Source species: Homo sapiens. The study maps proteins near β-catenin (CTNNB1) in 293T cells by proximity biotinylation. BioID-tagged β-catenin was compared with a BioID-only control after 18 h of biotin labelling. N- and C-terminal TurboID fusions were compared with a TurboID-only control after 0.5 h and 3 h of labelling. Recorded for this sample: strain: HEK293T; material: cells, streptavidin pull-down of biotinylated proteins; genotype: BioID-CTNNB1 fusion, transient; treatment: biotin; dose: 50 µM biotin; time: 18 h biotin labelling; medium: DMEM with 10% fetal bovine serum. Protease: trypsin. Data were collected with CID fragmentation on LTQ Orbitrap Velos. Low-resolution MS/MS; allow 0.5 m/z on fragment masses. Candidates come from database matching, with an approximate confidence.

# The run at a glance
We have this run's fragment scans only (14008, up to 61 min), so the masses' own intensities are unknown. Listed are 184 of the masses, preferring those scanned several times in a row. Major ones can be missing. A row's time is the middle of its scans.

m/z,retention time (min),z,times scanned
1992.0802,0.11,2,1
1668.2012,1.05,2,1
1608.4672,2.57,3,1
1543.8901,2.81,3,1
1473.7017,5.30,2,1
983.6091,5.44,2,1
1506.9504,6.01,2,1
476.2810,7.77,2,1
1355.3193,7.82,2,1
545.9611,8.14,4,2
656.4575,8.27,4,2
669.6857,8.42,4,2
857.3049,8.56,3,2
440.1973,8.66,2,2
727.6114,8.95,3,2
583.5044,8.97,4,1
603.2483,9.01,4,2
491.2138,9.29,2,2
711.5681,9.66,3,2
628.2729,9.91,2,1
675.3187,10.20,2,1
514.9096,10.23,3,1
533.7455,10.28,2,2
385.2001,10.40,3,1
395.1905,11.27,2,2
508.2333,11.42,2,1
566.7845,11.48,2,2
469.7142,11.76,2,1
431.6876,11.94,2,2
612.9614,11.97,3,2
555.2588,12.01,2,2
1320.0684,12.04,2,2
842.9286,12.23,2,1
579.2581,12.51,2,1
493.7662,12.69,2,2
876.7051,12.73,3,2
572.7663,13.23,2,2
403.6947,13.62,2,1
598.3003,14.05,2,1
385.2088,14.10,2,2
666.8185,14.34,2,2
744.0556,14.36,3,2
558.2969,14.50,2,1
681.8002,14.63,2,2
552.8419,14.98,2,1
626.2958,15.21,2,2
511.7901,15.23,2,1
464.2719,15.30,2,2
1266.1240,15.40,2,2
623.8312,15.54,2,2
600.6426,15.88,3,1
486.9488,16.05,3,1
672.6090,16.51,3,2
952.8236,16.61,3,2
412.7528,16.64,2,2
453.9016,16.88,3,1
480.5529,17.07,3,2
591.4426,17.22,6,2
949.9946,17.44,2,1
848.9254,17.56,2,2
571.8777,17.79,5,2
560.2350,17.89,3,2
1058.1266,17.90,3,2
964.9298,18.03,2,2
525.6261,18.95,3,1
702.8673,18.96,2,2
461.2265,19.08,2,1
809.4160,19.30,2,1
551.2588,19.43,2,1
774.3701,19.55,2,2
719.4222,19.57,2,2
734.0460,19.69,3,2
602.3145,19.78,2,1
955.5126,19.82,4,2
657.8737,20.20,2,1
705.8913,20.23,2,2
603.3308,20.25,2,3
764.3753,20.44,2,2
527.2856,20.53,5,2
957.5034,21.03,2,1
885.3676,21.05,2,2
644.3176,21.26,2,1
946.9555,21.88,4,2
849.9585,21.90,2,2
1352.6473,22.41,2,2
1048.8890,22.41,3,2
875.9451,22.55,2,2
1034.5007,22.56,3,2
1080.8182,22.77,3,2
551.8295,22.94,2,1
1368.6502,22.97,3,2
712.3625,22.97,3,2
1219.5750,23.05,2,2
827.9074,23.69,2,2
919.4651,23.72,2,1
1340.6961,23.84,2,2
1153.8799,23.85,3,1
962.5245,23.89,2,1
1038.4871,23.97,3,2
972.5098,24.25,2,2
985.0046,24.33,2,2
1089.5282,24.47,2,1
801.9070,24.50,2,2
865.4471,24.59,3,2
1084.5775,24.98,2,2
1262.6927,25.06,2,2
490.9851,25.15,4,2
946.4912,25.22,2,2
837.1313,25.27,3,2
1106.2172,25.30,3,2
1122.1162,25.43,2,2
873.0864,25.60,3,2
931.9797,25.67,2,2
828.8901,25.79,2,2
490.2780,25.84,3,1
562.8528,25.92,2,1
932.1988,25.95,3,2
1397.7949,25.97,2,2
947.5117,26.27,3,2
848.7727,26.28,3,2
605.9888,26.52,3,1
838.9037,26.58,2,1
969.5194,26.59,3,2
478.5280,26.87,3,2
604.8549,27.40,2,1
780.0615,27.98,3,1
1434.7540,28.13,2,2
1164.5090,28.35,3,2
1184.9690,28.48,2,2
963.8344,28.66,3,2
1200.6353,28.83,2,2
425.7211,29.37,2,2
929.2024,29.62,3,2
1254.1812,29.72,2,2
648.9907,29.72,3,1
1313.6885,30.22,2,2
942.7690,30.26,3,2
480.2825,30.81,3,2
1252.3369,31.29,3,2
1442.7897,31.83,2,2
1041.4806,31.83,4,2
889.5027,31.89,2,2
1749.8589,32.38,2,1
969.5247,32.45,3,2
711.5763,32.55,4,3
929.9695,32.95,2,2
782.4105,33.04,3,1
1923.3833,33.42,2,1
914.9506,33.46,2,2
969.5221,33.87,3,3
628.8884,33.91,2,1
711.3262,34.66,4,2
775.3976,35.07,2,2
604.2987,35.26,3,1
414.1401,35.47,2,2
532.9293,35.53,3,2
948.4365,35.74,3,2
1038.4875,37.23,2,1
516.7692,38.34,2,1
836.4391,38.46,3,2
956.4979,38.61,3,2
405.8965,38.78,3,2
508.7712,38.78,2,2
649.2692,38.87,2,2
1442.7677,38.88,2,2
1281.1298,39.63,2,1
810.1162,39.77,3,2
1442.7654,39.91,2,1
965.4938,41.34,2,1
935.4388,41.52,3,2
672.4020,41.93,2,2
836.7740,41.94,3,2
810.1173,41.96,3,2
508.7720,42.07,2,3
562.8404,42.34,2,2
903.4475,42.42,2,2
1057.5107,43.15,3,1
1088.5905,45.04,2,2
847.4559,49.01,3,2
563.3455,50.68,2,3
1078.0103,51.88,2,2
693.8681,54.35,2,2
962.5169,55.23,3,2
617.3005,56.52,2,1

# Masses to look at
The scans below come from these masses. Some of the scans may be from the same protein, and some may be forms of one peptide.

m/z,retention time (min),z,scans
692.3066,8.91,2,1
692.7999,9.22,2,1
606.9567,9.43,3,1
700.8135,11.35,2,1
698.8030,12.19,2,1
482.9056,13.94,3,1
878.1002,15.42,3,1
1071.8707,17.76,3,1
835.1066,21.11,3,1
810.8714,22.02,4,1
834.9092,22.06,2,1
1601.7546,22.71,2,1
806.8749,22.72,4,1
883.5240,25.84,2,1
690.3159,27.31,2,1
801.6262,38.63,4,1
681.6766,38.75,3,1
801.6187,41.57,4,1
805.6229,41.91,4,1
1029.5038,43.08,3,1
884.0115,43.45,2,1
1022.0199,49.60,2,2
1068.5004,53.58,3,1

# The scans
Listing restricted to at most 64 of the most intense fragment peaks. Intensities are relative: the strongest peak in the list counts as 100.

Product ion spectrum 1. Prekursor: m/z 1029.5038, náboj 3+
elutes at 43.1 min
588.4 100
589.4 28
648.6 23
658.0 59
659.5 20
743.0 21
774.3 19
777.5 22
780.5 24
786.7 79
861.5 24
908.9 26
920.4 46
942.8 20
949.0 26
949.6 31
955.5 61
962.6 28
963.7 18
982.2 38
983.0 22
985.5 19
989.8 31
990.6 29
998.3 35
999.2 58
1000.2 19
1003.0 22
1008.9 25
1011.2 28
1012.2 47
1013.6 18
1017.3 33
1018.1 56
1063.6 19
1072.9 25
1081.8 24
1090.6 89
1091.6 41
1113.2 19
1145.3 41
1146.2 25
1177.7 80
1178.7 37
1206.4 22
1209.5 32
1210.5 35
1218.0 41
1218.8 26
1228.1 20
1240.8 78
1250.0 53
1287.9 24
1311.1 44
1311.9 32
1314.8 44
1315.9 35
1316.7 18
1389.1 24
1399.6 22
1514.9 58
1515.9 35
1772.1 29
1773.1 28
Proposed peptide: AAVSHWQQQSYLDSGIHSGATTTAPSLSGK at M+1
Confidence in the match: very low, 30%
Close rivals: AAVSHWQQQ(deam)SYLDSGIHSGATTTAPSLSGK (very low, 25%); AAVSHWQQ(deam)QSYLDSGIHSGATTTAPSLSGK (very low, 20%); AAVSHWQ(deam)QQSYLDSGIHSGATTTAPSLSGK (very low, 10%)
From: Catenin beta-1 (CTNNB1, P35222)
Identified fragments (first sequence):
y6: 588.4
y6+i: 589.4
y14^2: 658.0
y7: 659.5
y16^2: 743.0
y17-H2O^2: 777.5
b7: 780.5
y17^2: 786.7
y9: 861.5
y27^3: 949.0
b17^2: 955.5
y10: 962.6
y10+i: 963.7
y20^2: 982.2
b18^2: 998.3
b19-H2O^2: 1018.1
y12: 1090.6
y12+i: 1091.6
b21^2: 1113.2
y13: 1177.7
y13+i: 1178.7
y24^2: 1218.0
b24-H2O^2: 1240.8
b24^2: 1250.0
y25^2: 1311.1
y14: 1314.8
y14+i: 1315.9
b27-H2O^2: 1389.1
b12: 1399.6

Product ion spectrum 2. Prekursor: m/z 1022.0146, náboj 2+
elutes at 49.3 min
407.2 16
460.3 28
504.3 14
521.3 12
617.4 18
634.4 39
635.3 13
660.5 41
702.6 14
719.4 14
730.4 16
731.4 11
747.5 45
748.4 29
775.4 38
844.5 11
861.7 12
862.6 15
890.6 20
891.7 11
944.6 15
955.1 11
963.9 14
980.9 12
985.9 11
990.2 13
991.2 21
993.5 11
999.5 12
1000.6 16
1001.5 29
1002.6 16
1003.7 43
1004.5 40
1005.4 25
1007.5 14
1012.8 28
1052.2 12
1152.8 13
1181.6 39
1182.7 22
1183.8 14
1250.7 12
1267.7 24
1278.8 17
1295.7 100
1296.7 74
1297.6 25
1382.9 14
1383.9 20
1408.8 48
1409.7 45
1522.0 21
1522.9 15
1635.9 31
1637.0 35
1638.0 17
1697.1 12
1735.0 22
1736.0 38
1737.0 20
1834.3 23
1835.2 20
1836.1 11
Proposed peptide: HAVVNLINYQDDAELATR at M+1
Confidence in the match: medium, 65%
Close rivals: HAVVNLIN(deam)YQDDAELATR (very low, 10%); HAVVN(deam)LINYQDDAELATR (very low, 5%)
From: Catenin beta-1 (CTNNB1, P35222)
Identified fragments (first sequence):
b4: 407.2
y4: 460.3
b5-NH3: 504.3
b5: 521.3
b6-NH3: 617.4
b6: 634.4
b6+i: 635.3
y6: 660.5
b7-NH3: 730.4
b7: 747.5
y7: 775.4
b8-NH3: 844.5
b8: 861.7
y8: 890.6
y8+i: 891.7
y9-H2O: 1000.6
y9-NH3: 1001.5
y9-NH3+i: 1002.6
precursor-H2O^2: 1012.8
b10: 1152.8
y10: 1181.6
y10+i: 1182.7
b11-NH3: 1250.7
b11: 1267.7
y11: 1295.7
y11+i: 1296.7
b12: 1382.9
y12: 1408.8
y12+i: 1409.7
y14: 1635.9
y14+i: 1637.0
y15: 1735.0

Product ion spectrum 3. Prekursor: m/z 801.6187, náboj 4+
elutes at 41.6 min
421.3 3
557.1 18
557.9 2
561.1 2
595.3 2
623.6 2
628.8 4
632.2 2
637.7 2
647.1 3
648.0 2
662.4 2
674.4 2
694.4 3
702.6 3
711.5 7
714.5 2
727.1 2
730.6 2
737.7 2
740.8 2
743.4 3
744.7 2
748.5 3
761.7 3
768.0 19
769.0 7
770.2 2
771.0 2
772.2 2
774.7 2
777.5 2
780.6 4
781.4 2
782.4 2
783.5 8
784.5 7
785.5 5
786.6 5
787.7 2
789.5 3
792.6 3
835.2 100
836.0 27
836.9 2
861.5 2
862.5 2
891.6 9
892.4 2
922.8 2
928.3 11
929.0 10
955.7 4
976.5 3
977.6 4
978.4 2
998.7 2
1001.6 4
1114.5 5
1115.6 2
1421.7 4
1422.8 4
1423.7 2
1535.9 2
Proposed peptide: AAMFPETLDEGMQIPSTQFDAAHPTN(deam)VQR
Confidence in the match: very low, 30%
Close rivals: AAMFPETLDEGMQIPSTQFDAAHPTNVQ(deam)R (very low, 15%); AAMFPETLDEGMQIPSTQ(deam)FDAAHPTNVQR (very low, 15%); AAMFPETLDEGMQ(deam)IPSTQFDAAHPTNVQR (very low, 5%)
The fragments leave the site open.
From: Catenin beta-1 (CTNNB1, P35222), if the peptide is right
Identified fragments (first sequence):
b4: 421.3
y11^2: 628.8
b7: 748.5
b14^2: 768.0
y15^2: 835.2
y20^2: 1114.5
b13: 1421.7
b13+i: 1422.8

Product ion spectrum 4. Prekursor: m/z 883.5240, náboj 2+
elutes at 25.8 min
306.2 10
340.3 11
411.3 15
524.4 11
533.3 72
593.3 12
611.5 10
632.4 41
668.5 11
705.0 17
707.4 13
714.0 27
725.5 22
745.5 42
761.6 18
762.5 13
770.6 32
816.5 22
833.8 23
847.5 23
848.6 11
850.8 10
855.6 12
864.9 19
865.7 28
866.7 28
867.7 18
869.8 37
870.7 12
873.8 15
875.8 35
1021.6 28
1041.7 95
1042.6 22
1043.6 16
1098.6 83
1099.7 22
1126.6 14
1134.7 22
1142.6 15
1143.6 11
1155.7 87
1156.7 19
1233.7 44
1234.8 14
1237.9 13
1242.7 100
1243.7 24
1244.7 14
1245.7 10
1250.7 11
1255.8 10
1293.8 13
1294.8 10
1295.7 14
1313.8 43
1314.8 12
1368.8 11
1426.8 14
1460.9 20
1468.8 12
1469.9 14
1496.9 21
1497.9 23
Proposed peptide: LIILASGGPQALVNIMR
Confidence in the match: high, 99%
From: Catenin beta-1 (CTNNB1, P35222)
Identified fragments:
y2: 306.2
b3: 340.3
b5: 524.4
y4: 533.3
b6: 611.5
y5: 632.4
b7: 668.5
b8-H2O: 707.4
y14^2: 714.0
b8: 725.5
y6: 745.5
y15^2: 770.6
y7: 816.5
b11: 1021.6
y9: 1041.7
y9+i: 1042.6
y10: 1098.6
y10+i: 1099.7
b12: 1134.7
y11: 1155.7
y11+i: 1156.7
b13: 1233.7
b13+i: 1234.8
y12: 1242.7
y12+i: 1243.7
y13-H2O: 1295.7
y13: 1313.8
y13+i: 1314.8
y14: 1426.8
b15: 1460.9

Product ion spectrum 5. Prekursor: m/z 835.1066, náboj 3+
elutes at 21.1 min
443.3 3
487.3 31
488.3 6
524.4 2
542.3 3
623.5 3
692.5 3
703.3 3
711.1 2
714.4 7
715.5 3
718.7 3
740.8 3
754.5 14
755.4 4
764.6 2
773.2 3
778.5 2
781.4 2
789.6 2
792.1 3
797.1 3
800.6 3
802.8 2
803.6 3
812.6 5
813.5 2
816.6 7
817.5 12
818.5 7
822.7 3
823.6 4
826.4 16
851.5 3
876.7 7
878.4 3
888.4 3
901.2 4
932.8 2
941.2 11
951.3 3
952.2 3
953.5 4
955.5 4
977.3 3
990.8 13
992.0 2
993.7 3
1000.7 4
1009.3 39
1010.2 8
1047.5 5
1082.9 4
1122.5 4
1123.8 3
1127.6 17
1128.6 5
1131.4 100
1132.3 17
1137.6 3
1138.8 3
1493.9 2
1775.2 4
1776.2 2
Proposed peptide: NKPAIVEAGGMQALGLHLTDPSQR
Confidence in the match: high, 99%
From: Catenin beta-1 (CTNNB1, P35222)
Identified fragments:
y4: 487.3
y4+i: 488.3
b5: 524.4
b6: 623.5
y6: 703.3
y13^2: 718.7
y22^3: 754.5
y15^2: 812.6
y7: 816.6
b8: 823.6
y17^2: 876.7
b18^2: 901.2
y18^2: 941.2
y8: 953.5
y19^2: 990.8
b20^2: 1009.3
y21^2: 1082.9
y10: 1123.8
y22^2: 1131.4

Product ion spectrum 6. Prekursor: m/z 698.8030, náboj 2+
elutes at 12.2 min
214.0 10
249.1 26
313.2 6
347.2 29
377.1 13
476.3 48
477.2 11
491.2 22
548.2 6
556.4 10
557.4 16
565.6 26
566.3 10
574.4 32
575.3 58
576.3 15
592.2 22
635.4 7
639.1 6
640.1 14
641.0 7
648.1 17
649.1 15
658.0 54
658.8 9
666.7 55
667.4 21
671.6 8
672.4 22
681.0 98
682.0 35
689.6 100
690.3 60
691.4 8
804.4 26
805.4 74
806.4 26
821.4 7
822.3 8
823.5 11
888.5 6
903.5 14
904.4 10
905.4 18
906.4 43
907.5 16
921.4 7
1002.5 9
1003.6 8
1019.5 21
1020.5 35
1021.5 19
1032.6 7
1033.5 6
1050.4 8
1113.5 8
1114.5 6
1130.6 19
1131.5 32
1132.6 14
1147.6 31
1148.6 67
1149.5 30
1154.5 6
Proposed peptide: TM(ox)QNTN(deam)DVETAR
Confidence in the match: high, 98%
From: Catenin beta-1 (CTNNB1, P35222)
Identified fragments:
b2: 249.1
y3: 347.2
b3: 377.1
y4: 476.3
y4+i: 477.2
b4: 491.2
y5-H2O: 557.4
y5: 575.3
y5+i: 576.3
b5: 592.2
precursor-H2O^2: 689.6
y6: 690.3
y6+i: 691.4
y7: 805.4
y7+i: 806.4
b7: 822.3
y8-H2O: 888.5
y8: 906.4
y8+i: 907.5
b8: 921.4
y9-H2O: 1002.5
y9: 1020.5
y9+i: 1021.5
b9-H2O: 1032.6
b9: 1050.4
y10-NH3: 1131.5
y10-NH3+i: 1132.6
y10: 1148.6
y10+i: 1149.5

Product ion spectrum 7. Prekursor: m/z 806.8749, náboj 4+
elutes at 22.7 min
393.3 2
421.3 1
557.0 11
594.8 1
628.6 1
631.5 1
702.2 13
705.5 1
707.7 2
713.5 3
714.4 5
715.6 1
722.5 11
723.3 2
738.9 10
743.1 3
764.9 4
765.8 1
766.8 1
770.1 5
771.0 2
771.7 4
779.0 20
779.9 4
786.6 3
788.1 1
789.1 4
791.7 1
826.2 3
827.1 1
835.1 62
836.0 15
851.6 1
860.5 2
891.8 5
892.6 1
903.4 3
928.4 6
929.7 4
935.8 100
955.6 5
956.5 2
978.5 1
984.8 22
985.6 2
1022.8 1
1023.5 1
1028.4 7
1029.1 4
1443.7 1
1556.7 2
Proposed peptide: no confident match

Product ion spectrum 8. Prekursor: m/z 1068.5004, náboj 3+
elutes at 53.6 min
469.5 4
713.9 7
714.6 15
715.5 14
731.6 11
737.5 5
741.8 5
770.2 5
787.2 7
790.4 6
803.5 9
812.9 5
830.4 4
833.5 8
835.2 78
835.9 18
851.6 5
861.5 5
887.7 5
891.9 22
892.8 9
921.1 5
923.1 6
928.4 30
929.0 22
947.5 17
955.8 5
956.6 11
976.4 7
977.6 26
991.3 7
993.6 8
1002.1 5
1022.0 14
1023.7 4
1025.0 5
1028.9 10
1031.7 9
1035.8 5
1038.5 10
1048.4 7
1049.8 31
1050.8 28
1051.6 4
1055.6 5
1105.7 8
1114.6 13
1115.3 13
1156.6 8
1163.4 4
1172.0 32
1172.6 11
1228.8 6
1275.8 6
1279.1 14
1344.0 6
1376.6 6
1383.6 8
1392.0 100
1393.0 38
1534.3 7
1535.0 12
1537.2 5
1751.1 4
Proposed peptide: AAMFPETLDEGMQIPSTQ(deam)FDAAHPTNVQR
Confidence in the match: low, 40%
Close rivals: AAMFPETLDEGMQ(deam)IPSTQFDAAHPTNVQR (very low, 20%); AAMFPETLDEGMQIPSTQFDAAHPTN(deam)VQR (very low, 10%)
The fragments leave the site open.
From: Catenin beta-1 (CTNNB1, P35222), if the peptide is right
Identified fragments (first sequence):
y6: 714.6
y14^2: 787.2
y7-H2O or a8: 833.5
y15^2: 835.2
b8: 861.5
y16^2: 891.9
y25^3: 928.4
b9: 976.4
y26^3: 977.6
y9: 993.6
y18^2: 1022.0
y19^2: 1049.8
b10 or y20-H2O^2: 1105.7
y20^2: 1114.6
y21^2: 1172.0
y22^2: 1228.8
y23^2: 1279.1
y25-H2O^2 or y25-NH3^2: 1383.6
y25^2: 1392.0

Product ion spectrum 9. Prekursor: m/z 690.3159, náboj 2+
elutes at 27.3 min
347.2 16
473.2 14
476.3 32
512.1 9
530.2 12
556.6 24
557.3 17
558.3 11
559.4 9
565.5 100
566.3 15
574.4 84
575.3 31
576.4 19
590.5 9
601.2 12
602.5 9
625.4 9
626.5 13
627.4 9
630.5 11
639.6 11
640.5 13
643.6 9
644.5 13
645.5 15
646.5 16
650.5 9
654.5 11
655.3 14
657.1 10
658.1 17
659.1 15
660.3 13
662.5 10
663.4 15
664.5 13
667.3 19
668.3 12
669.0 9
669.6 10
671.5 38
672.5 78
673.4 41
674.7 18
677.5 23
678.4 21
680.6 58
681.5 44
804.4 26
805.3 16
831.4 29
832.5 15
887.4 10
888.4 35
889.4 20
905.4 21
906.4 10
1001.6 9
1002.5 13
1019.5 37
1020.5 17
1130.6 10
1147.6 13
Proposed peptide: TMQNTNDVETAR
Confidence in the match: high, 99%
From: Catenin beta-1 (CTNNB1, P35222)
Identified fragments:
y3: 347.2
y4: 476.3
y5-H2O: 557.3
y10^2: 574.4
y7: 804.4
b8-NH3 or y8-H2O: 887.4
y8-NH3: 888.4
y8-NH3+i: 889.4
y8: 905.4
y8+i: 906.4
y9-NH3: 1002.5
y9: 1019.5
y9+i: 1020.5
y10: 1147.6

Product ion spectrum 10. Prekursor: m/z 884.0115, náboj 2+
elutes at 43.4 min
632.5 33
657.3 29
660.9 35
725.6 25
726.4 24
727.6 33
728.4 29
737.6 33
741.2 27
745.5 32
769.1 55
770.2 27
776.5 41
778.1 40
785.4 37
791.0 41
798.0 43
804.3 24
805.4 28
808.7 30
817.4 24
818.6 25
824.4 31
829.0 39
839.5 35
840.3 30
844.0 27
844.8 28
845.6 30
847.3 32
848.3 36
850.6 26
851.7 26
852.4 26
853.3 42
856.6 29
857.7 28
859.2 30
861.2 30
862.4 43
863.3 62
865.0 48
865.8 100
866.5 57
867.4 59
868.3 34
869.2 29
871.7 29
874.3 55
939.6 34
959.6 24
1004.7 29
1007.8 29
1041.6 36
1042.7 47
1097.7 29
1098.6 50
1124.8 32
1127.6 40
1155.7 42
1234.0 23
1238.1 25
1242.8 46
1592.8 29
Proposed peptide: LIILASGGPQALVNIMR at M+1
Confidence in the match: very low, 25%
From: Catenin beta-1 (CTNNB1, P35222), if the peptide is right
Identified fragments:
y5: 632.5
b8: 725.6
y6: 745.5
precursor-H2O^2: 874.3
b11-NH3: 1004.7
y9: 1041.6
y10: 1098.6
y11: 1155.7
b13: 1234.0
y12: 1242.8

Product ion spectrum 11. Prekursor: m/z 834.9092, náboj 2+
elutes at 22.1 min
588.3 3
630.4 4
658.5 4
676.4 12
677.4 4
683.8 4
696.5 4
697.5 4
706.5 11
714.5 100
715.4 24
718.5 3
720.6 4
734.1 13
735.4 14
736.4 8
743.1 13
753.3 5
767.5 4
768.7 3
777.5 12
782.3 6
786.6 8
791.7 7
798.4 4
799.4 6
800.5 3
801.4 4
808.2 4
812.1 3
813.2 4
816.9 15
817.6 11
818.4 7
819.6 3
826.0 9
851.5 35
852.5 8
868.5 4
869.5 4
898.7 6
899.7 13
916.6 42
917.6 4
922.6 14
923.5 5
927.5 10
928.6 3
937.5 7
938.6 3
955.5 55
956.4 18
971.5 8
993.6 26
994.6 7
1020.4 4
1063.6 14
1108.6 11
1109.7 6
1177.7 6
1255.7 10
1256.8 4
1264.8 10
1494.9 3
Proposed peptide: PSTQFDAAHPTNVQR
Confidence in the match: high, 99%
From: Catenin beta-1 (CTNNB1, P35222)
Identified fragments:
b6-H2O: 658.5
b6: 676.4
b6+i: 677.4
y6-H2O: 696.5
y6-NH3: 697.5
y6: 714.5
y6+i: 715.4
y13-H2O^2: 734.1
y13^2: 743.1
y14-H2O^2: 777.5
y14^2: 786.6
b8-NH3: 801.4
b8: 818.4
b8+i: 819.6
precursor-H2O^2: 826.0
y7: 851.5
y7+i: 852.5
y8: 922.6
y8+i: 923.5
a9: 927.5
b9-H2O: 937.5
b9: 955.5
b9+i: 956.4
y9: 993.6
y9+i: 994.6
y10: 1108.6
y10+i: 1109.7
y11: 1255.7
y11+i: 1256.8

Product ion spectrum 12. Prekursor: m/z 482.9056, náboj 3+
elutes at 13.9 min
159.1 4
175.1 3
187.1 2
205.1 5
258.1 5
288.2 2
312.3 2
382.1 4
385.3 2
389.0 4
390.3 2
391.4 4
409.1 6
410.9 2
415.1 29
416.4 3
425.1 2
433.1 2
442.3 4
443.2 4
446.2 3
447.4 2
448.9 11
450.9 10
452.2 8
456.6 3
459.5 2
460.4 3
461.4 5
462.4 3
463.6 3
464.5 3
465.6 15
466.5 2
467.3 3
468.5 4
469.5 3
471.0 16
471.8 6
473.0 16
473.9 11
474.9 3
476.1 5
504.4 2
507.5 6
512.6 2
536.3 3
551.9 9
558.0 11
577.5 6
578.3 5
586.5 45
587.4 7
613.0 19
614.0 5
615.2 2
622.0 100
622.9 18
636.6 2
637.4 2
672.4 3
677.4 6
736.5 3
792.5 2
Proposed peptide: CTAGTLHNLSHHR
Confidence in the match: fairly high, 90%
From: Catenin beta-1 (CTNNB1, P35222)
Identified fragments:
y1: 175.1
b2-H2O: 187.1
b2: 205.1
y2: 312.3
y11^3: 415.1
y12^3: 448.9
y7^2: 450.9
y4: 536.3
y9^2: 558.0
y10^2: 586.5
y11-H2O^2: 613.0
y11^2: 622.0
y12^2: 672.4

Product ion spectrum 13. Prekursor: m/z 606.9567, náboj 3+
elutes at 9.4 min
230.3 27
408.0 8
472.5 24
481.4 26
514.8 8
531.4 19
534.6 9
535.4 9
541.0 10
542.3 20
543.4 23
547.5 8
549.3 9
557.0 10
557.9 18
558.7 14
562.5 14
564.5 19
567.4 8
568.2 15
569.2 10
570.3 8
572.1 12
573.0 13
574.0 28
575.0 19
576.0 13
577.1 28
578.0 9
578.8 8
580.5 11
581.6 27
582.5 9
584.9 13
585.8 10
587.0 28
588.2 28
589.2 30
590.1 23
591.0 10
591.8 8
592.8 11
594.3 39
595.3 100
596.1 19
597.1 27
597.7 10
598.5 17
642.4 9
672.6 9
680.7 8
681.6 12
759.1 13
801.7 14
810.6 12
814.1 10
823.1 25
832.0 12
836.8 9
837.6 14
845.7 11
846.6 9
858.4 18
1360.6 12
Proposed peptide: EEVLCQAGASEQLASQR
Confidence in the match: low, 60%
Close rivals: AAPAPQEATATFNSTADR (very low, 20%)
The evidence is split between these peptides.
From: Ninein (NIN, Q8N4C6), if the peptide is right
Identified fragments (first sequence):
b15^2: 759.1
b16-H2O^2: 814.1
b16^2: 823.1
y16^2: 845.7

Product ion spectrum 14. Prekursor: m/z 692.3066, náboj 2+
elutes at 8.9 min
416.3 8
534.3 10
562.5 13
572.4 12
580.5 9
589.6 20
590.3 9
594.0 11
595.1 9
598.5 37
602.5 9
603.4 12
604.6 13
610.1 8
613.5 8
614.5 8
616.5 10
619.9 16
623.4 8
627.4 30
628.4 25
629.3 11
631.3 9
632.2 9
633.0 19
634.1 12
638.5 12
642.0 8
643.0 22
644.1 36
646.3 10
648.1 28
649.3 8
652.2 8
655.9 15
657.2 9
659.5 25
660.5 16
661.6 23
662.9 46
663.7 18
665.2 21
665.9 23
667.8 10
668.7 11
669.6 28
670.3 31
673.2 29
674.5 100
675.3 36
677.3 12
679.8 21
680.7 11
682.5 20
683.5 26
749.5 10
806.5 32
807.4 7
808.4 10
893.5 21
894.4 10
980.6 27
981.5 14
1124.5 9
Proposed peptide: TSAGSSSGTNSSGQR
Confidence in the match: high, 99%
From: AF4/FMR2 family member 4 (AFF4, Q9UHB7)
Identified fragments:
y5: 534.3
y13^2: 598.5
y14^2: 642.0
precursor-H2O^2: 683.5
y7: 749.5
y8: 806.5
y8+i: 807.4
y9: 893.5
y9+i: 894.4
y10: 980.6
y10+i: 981.5
y12: 1124.5

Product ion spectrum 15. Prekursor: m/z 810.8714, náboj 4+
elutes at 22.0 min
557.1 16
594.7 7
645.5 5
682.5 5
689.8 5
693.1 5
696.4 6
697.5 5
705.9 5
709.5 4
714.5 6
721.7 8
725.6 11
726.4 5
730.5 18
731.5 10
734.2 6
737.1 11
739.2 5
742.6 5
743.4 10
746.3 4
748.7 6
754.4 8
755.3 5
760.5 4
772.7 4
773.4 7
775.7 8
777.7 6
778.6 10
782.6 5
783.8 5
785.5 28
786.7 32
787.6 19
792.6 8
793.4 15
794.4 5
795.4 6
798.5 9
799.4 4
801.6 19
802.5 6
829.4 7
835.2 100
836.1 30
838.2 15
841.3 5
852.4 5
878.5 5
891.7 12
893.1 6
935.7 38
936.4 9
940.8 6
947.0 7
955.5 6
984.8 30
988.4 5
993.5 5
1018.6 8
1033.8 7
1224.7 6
Proposed peptide: AAMFPETLDEGM(ox)QIPSTQFDAAHPTNVQR and a sodium ion in place of a proton (+21.982 Da), position not fixed by the fragments
Confidence in the match: very low, 25%
Close rivals: AAM(ox)FPETLDEGMQIPSTQFDAAHPTNVQR with a sodium ion in place of a proton (+21.982 Da) (unlocalised) (very low, 15%)
The fragments leave the site open.
From: Catenin beta-1 (CTNNB1, P35222), if the peptide is right
Identified fragments (first sequence):
y15^3: 557.1
y6: 714.5
b13^2: 730.5
y14^2 or b14^2: 786.7
y15^2: 835.2
y16^2: 891.7
y17^2: 955.5
b18-H2O^2: 984.8

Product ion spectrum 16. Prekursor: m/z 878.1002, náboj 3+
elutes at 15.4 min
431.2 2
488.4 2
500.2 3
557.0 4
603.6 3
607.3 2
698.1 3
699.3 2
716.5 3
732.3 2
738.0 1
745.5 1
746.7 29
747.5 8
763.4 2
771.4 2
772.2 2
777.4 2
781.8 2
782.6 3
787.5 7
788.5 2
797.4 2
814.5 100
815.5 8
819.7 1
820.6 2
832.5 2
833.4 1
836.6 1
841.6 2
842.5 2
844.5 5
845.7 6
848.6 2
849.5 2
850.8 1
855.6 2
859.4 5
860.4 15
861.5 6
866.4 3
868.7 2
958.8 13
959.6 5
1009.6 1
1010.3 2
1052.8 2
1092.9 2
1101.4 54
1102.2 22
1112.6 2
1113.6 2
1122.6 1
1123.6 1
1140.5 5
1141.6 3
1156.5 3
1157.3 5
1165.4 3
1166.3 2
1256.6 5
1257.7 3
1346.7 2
Proposed peptide: SSQQPSTPQQAPPGQPQQGTFVAHK at M+1
Confidence in the match: low, 45%
Close rivals: SSQQPSTPQQAPPGQ(deam)PQQGTFVAHK (very low, 15%); SSQQPSTPQ(deam)QAPPGQPQQGTFVAHK (very low, 5%); SSQQPSTPQQAPPGQPQ(deam)QGTFVAHK (very low, 5%)
From: Zinc finger CCCH domain-containing protein 18 (ZC3H18, Q86VM9), if the peptide is right
Identified fragments (first sequence):
b4: 431.2
y10^2: 557.0
b7: 716.5
y14^2: 746.7
y15^2: 781.8
y18^2: 958.8
y20^2: 1052.8
y21^2: 1101.4
b11: 1140.5
b11+i: 1141.6

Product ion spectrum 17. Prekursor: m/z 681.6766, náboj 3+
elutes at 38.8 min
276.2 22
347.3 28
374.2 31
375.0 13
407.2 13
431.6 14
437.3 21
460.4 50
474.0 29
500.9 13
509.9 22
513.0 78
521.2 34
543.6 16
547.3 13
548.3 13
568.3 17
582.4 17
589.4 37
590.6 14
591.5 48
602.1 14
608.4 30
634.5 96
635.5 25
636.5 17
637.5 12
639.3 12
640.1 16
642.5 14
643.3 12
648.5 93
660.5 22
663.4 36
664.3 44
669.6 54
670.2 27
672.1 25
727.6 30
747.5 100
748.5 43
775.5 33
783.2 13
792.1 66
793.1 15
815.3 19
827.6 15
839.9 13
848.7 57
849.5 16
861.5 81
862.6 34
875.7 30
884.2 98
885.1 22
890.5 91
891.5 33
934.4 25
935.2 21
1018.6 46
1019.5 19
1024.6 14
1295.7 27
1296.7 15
Proposed peptide: HAVVNLINYQDDAELATR at M+1
Confidence in the match: low, 55%
Close rivals: HAVVNLINYQ(deam)DDAELATR (very low, 20%); HAVVNLIN(deam)YQDDAELATR (very low, 10%)
From: Catenin beta-1 (CTNNB1, P35222)
Identified fragments (first sequence):
y2: 276.2
y3: 347.3
b4: 407.2
b8^2: 431.6
y4: 460.4
y9-H2O^2: 500.9
y9^2: 509.9
b9^2: 513.0
b5: 521.2
y10-H2O^2: 582.4
y5: 589.4
y5+i: 590.6
y10^2: 591.5
b6 or b11^2: 634.5
y11-H2O^2: 639.3
y6-H2O: 642.5
y11^2: 648.5
y6: 660.5
b13^2: 727.6
b7: 747.5
b7+i: 748.5
y7: 775.5
b14^2: 792.1
b15^2: 848.7
b8: 861.5
b8+i: 862.6
b16^2: 884.2
y8: 890.5
y8+i: 891.5
y9: 1018.6
y9+i: 1019.5
b9: 1024.6
y11: 1295.7
y11+i: 1296.7

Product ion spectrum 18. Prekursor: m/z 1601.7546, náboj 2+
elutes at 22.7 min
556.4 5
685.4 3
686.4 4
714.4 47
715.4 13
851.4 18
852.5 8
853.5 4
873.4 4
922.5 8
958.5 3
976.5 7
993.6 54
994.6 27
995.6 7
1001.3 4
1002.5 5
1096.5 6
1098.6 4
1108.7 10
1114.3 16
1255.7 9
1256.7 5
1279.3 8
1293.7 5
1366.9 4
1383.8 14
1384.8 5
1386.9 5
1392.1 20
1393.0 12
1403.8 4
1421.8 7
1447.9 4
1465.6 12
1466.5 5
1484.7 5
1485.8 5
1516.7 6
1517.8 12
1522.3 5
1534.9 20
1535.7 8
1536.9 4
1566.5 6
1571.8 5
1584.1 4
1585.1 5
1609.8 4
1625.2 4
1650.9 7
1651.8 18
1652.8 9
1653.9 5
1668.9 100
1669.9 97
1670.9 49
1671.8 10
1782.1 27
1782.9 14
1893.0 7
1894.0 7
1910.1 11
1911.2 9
Against scan 11, this peptide measures about 1533.69 Da heavier. Shared peaks include that scan's y6, y7, y8, y9, y10 and y11.
Proposed peptide: AAMFPETLDEGMQIPSTQFDAAHPTNVQR
Confidence in the match: high, 99%
From: Catenin beta-1 (CTNNB1, P35222)
Identified fragments:
y6: 714.4
y6+i: 715.4
y7: 851.4
y7+i: 852.5
y8: 922.5
b9-H2O: 958.5
b9: 976.5
y9: 993.6
y9+i: 994.6
y10: 1108.7
y20^2: 1114.3
y11: 1255.7
y11+i: 1256.7
b12: 1293.7
y12-NH3: 1366.9
y12: 1383.8
y12+i: 1384.8
b13-H2O: 1403.8
b13: 1421.8
y26^2: 1465.6
y13: 1484.7
y13+i: 1485.8
b14-H2O: 1516.7
b14-NH3: 1517.8
b14: 1534.9
b14+i: 1535.7
y28^2: 1566.5
y14: 1571.8
y15-H2O: 1650.9
y15-NH3: 1651.8
y15-NH3+i: 1652.8
y15: 1668.9
y15+i: 1669.9
y16: 1782.1
y16+i: 1782.9
y17-NH3: 1893.0
y17-NH3+i: 1894.0
y17: 1910.1
y17+i: 1911.2

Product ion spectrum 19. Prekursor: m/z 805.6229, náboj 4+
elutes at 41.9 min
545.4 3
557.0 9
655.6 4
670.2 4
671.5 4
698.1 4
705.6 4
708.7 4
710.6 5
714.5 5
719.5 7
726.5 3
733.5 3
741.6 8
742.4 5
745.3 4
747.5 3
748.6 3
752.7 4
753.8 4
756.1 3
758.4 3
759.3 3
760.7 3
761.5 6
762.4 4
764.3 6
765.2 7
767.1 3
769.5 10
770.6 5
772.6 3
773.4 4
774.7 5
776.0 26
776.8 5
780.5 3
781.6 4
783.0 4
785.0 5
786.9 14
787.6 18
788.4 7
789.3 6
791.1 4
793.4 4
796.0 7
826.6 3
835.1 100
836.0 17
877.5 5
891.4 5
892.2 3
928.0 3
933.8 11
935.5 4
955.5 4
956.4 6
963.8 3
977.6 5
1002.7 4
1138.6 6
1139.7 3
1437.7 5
Proposed peptide: AAM(ox)FPETLDEGMQIPSTQFDAAHPTNVQR at M+1
Confidence in the match: medium, 65%
Close rivals: AAM(ox)FPETLDEGMQIPSTQ(deam)FDAAHPTNVQR (very low, 10%); AAM(ox)FPETLDEGMQIPSTQFDAAHPTN(deam)VQR (very low, 5%)
From: Catenin beta-1 (CTNNB1, P35222), if the peptide is right
Identified fragments (first sequence):
y15^3: 557.0
y6: 714.5
b7: 764.3
b14^2: 776.0
y15^2: 835.1
b8: 877.5
y16^2: 891.4
y17^2: 955.5
b13: 1437.7

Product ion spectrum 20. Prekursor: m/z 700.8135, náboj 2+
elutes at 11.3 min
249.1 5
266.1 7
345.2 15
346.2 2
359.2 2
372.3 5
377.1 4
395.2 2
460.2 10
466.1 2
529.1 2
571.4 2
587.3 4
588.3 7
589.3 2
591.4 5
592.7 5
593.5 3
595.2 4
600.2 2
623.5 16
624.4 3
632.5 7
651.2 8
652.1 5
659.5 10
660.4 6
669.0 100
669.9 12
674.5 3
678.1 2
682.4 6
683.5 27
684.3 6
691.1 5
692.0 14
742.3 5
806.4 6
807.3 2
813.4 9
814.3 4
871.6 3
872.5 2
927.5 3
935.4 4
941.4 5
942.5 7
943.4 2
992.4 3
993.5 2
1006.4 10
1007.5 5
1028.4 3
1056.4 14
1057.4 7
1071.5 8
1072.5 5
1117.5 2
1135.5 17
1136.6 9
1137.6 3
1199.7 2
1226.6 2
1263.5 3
Proposed peptide: HQEAEM(ox)AQN(deam)AVR
Confidence in the match: high, 98%
From: Catenin beta-1 (CTNNB1, P35222)
Identified fragments:
b2-NH3: 249.1
b2: 266.1
y3: 345.2
b3-H2O: 377.1
b3: 395.2
y4: 460.2
b4: 466.1
y5: 588.3
y5+i: 589.3
b5: 595.2
y11-H2O^2: 623.5
y6: 659.5
precursor-H2O^2: 692.0
b6: 742.3
y7: 806.4
y7+i: 807.3
b7: 813.4
b7+i: 814.3
y8: 935.4
b8: 941.4
y9: 1006.4
y9+i: 1007.5
a9: 1028.4
b9: 1056.4
b9+i: 1057.4
y10-H2O: 1117.5
y10: 1135.5
y10+i: 1136.6
b11: 1226.6
y11: 1263.5

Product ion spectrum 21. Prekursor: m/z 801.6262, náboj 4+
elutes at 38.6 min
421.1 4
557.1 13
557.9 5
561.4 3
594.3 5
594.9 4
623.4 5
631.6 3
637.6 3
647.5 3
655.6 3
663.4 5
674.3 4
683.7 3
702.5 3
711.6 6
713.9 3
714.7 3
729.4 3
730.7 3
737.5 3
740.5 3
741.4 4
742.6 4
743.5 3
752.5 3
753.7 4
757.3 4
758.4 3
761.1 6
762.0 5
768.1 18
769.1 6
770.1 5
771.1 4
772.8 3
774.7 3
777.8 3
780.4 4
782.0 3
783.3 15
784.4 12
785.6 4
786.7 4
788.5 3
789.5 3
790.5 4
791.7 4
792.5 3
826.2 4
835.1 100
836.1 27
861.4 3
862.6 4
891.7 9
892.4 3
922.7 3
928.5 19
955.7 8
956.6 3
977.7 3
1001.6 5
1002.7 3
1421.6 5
Proposed peptide: AAMFPETLDEGMQIPSTQFDAAHPTNVQR at M+1
Confidence in the match: very low, 25%
Close rivals: AAMFPETLDEGMQIPSTQ(deam)FDAAHPTNVQR (very low, 25%); AAMFPETLDEGMQIPSTQFDAAHPTN(deam)VQR (very low, 15%); AAMFPETLDEGMQIPSTQFDAAHPTNVQ(deam)R (very low, 10%)
From: Catenin beta-1 (CTNNB1, P35222), if the peptide is right
Identified fragments (first sequence):
b4: 421.1
y15^3: 557.1
b14^2: 768.1
y15^2: 835.1
b8: 861.4
y16^2: 891.7
y25^3: 928.5
y17^2: 955.7
b13: 1421.6

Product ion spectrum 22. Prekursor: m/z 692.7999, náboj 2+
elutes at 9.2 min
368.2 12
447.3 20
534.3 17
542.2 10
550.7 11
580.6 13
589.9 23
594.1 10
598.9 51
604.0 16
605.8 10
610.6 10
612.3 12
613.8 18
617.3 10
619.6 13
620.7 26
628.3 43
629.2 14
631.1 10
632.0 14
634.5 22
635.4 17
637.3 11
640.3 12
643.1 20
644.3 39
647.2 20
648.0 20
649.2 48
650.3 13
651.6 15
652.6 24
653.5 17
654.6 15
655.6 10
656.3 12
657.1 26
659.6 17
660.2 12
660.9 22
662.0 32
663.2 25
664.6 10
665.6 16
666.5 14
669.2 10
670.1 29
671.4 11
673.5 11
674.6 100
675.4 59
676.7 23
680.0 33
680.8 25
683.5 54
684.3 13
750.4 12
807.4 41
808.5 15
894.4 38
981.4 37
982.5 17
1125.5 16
Proposed peptide: TSAGSSSGTN(deam)SSGQR
Confidence in the match: high, 98%
From: AF4/FMR2 family member 4 (AFF4, Q9UHB7)
Identified fragments:
y4: 447.3
y5: 534.3
y13^2: 598.9
b8-H2O: 617.3
y6: 649.2
y6+i: 650.3
precursor-H2O^2: 683.5
y7: 750.4
y8: 807.4
y8+i: 808.5
y9: 894.4
y10: 981.4
y10+i: 982.5
y12: 1125.5

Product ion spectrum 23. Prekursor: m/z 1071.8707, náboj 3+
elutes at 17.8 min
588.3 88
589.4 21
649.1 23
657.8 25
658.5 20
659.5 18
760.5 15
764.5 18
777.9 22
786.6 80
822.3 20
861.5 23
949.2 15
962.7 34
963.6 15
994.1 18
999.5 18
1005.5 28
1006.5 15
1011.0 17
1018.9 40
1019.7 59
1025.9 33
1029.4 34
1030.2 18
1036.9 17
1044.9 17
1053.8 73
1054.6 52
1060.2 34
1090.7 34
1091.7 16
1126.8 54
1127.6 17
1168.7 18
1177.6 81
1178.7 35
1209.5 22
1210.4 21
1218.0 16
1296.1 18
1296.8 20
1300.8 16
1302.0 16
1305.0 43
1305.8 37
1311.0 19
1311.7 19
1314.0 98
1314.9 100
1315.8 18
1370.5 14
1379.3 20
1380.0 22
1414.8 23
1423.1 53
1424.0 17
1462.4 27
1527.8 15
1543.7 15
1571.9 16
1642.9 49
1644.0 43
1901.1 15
Proposed peptide: KAAVSHWQQQSYLDSGIHSGATTTAPSLSGK
Confidence in the match: high, 99%
From: Catenin beta-1 (CTNNB1, P35222)
Identified fragments:
y6: 588.3
y6+i: 589.4
y14^2: 657.8
y8: 760.5
b13^2: 764.5
y17^2: 786.6
b14^2: 822.3
y9: 861.5
y27^3: 949.2
y10: 962.7
y10+i: 963.6
b18^2: 1018.9
y21^2: 1025.9
y30^3: 1029.4
b19-H2O^2: 1053.8
y12: 1090.7
y12+i: 1091.7
b21^2: 1126.8
y13: 1177.6
y13+i: 1178.7
y24^2: 1218.0
y14-H2O: 1296.8
b25-H2O^2: 1305.0
y25^2: 1311.0
b25^2: 1314.0
y14: 1314.9
y14+i: 1315.8
y26-H2O^2: 1370.5
y26^2: 1379.3
b12: 1414.8
y27^2: 1423.1
b28^2: 1462.4
b13: 1527.8
y30^2: 1543.7
y17: 1571.9
b14: 1642.9
b14+i: 1644.0

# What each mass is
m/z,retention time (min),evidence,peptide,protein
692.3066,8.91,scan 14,TSAGSSSGTNSSGQR,AFF4
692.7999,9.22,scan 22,TSAGSSSGTN(deam)SSGQR,AFF4
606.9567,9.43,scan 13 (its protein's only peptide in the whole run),EEVLCQAGASEQLASQR (uncertain),"NIN, if the peptide is right (rests on one peptide)"
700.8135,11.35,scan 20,HQEAEM(ox)AQN(deam)AVR,CTNNB1
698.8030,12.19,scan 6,TM(ox)QNTN(deam)DVETAR,CTNNB1
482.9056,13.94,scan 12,CTAGTLHNLSHHR,CTNNB1
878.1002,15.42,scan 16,SSQQPSTPQQAPPGQPQQGTFVAHK at M+1 (only a guess),"ZC3H18, if the peptide is right"
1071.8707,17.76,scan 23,KAAVSHWQQQSYLDSGIHSGATTTAPSLSGK,CTNNB1
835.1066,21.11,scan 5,NKPAIVEAGGMQALGLHLTDPSQR,CTNNB1
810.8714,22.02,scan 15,"AAMFPETLDEGM(ox)QIPSTQFDAAHPTNVQR and a sodium ion in place of a proton (+21.982 Da), position not fixed by the fragments (only a guess)","CTNNB1, if the peptide is right"
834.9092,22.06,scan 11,PSTQFDAAHPTNVQR,CTNNB1
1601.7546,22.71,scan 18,AAMFPETLDEGMQIPSTQFDAAHPTNVQR,CTNNB1
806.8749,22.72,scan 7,unassigned,-
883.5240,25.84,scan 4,LIILASGGPQALVNIMR,CTNNB1
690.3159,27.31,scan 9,TMQNTNDVETAR,CTNNB1
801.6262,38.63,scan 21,AAMFPETLDEGMQIPSTQFDAAHPTNVQR at M+1 (only a guess),"CTNNB1, if the peptide is right"
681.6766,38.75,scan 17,HAVVNLINYQDDAELATR at M+1 (modification uncertain),CTNNB1
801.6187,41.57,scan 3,AAMFPETLDEGMQIPSTQFDAAHPTN(deam)VQR (only a guess),"CTNNB1, if the peptide is right"
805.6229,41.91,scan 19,AAM(ox)FPETLDEGMQIPSTQFDAAHPTNVQR at M+1 (uncertain),"CTNNB1, if the peptide is right"
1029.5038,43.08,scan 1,AAVSHWQQQSYLDSGIHSGATTTAPSLSGK at M+1 (modification uncertain),CTNNB1
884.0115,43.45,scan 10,LIILASGGPQALVNIMR at M+1 (only a guess),"CTNNB1, if the peptide is right"
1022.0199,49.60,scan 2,HAVVNLINYQDDAELATR at M+1 (modification uncertain),CTNNB1
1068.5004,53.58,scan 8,AAMFPETLDEGMQIPSTQ(deam)FDAAHPTNVQR (only a guess),"CTNNB1, if the peptide is right"

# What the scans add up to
- Scans 1, 2, 4, 5, 6, 9, 11, 12, 17, 18, 20 and 23: 10 peptides of Catenin beta-1 (CTNNB1, P35222). These scans cover residues 19-49, 96-124, 134-151, 201-225, 313-329, 353-376 and 475-486 of its 781 residues. Scans 3, 8, 10, 15, 19 and 21 may belong here too.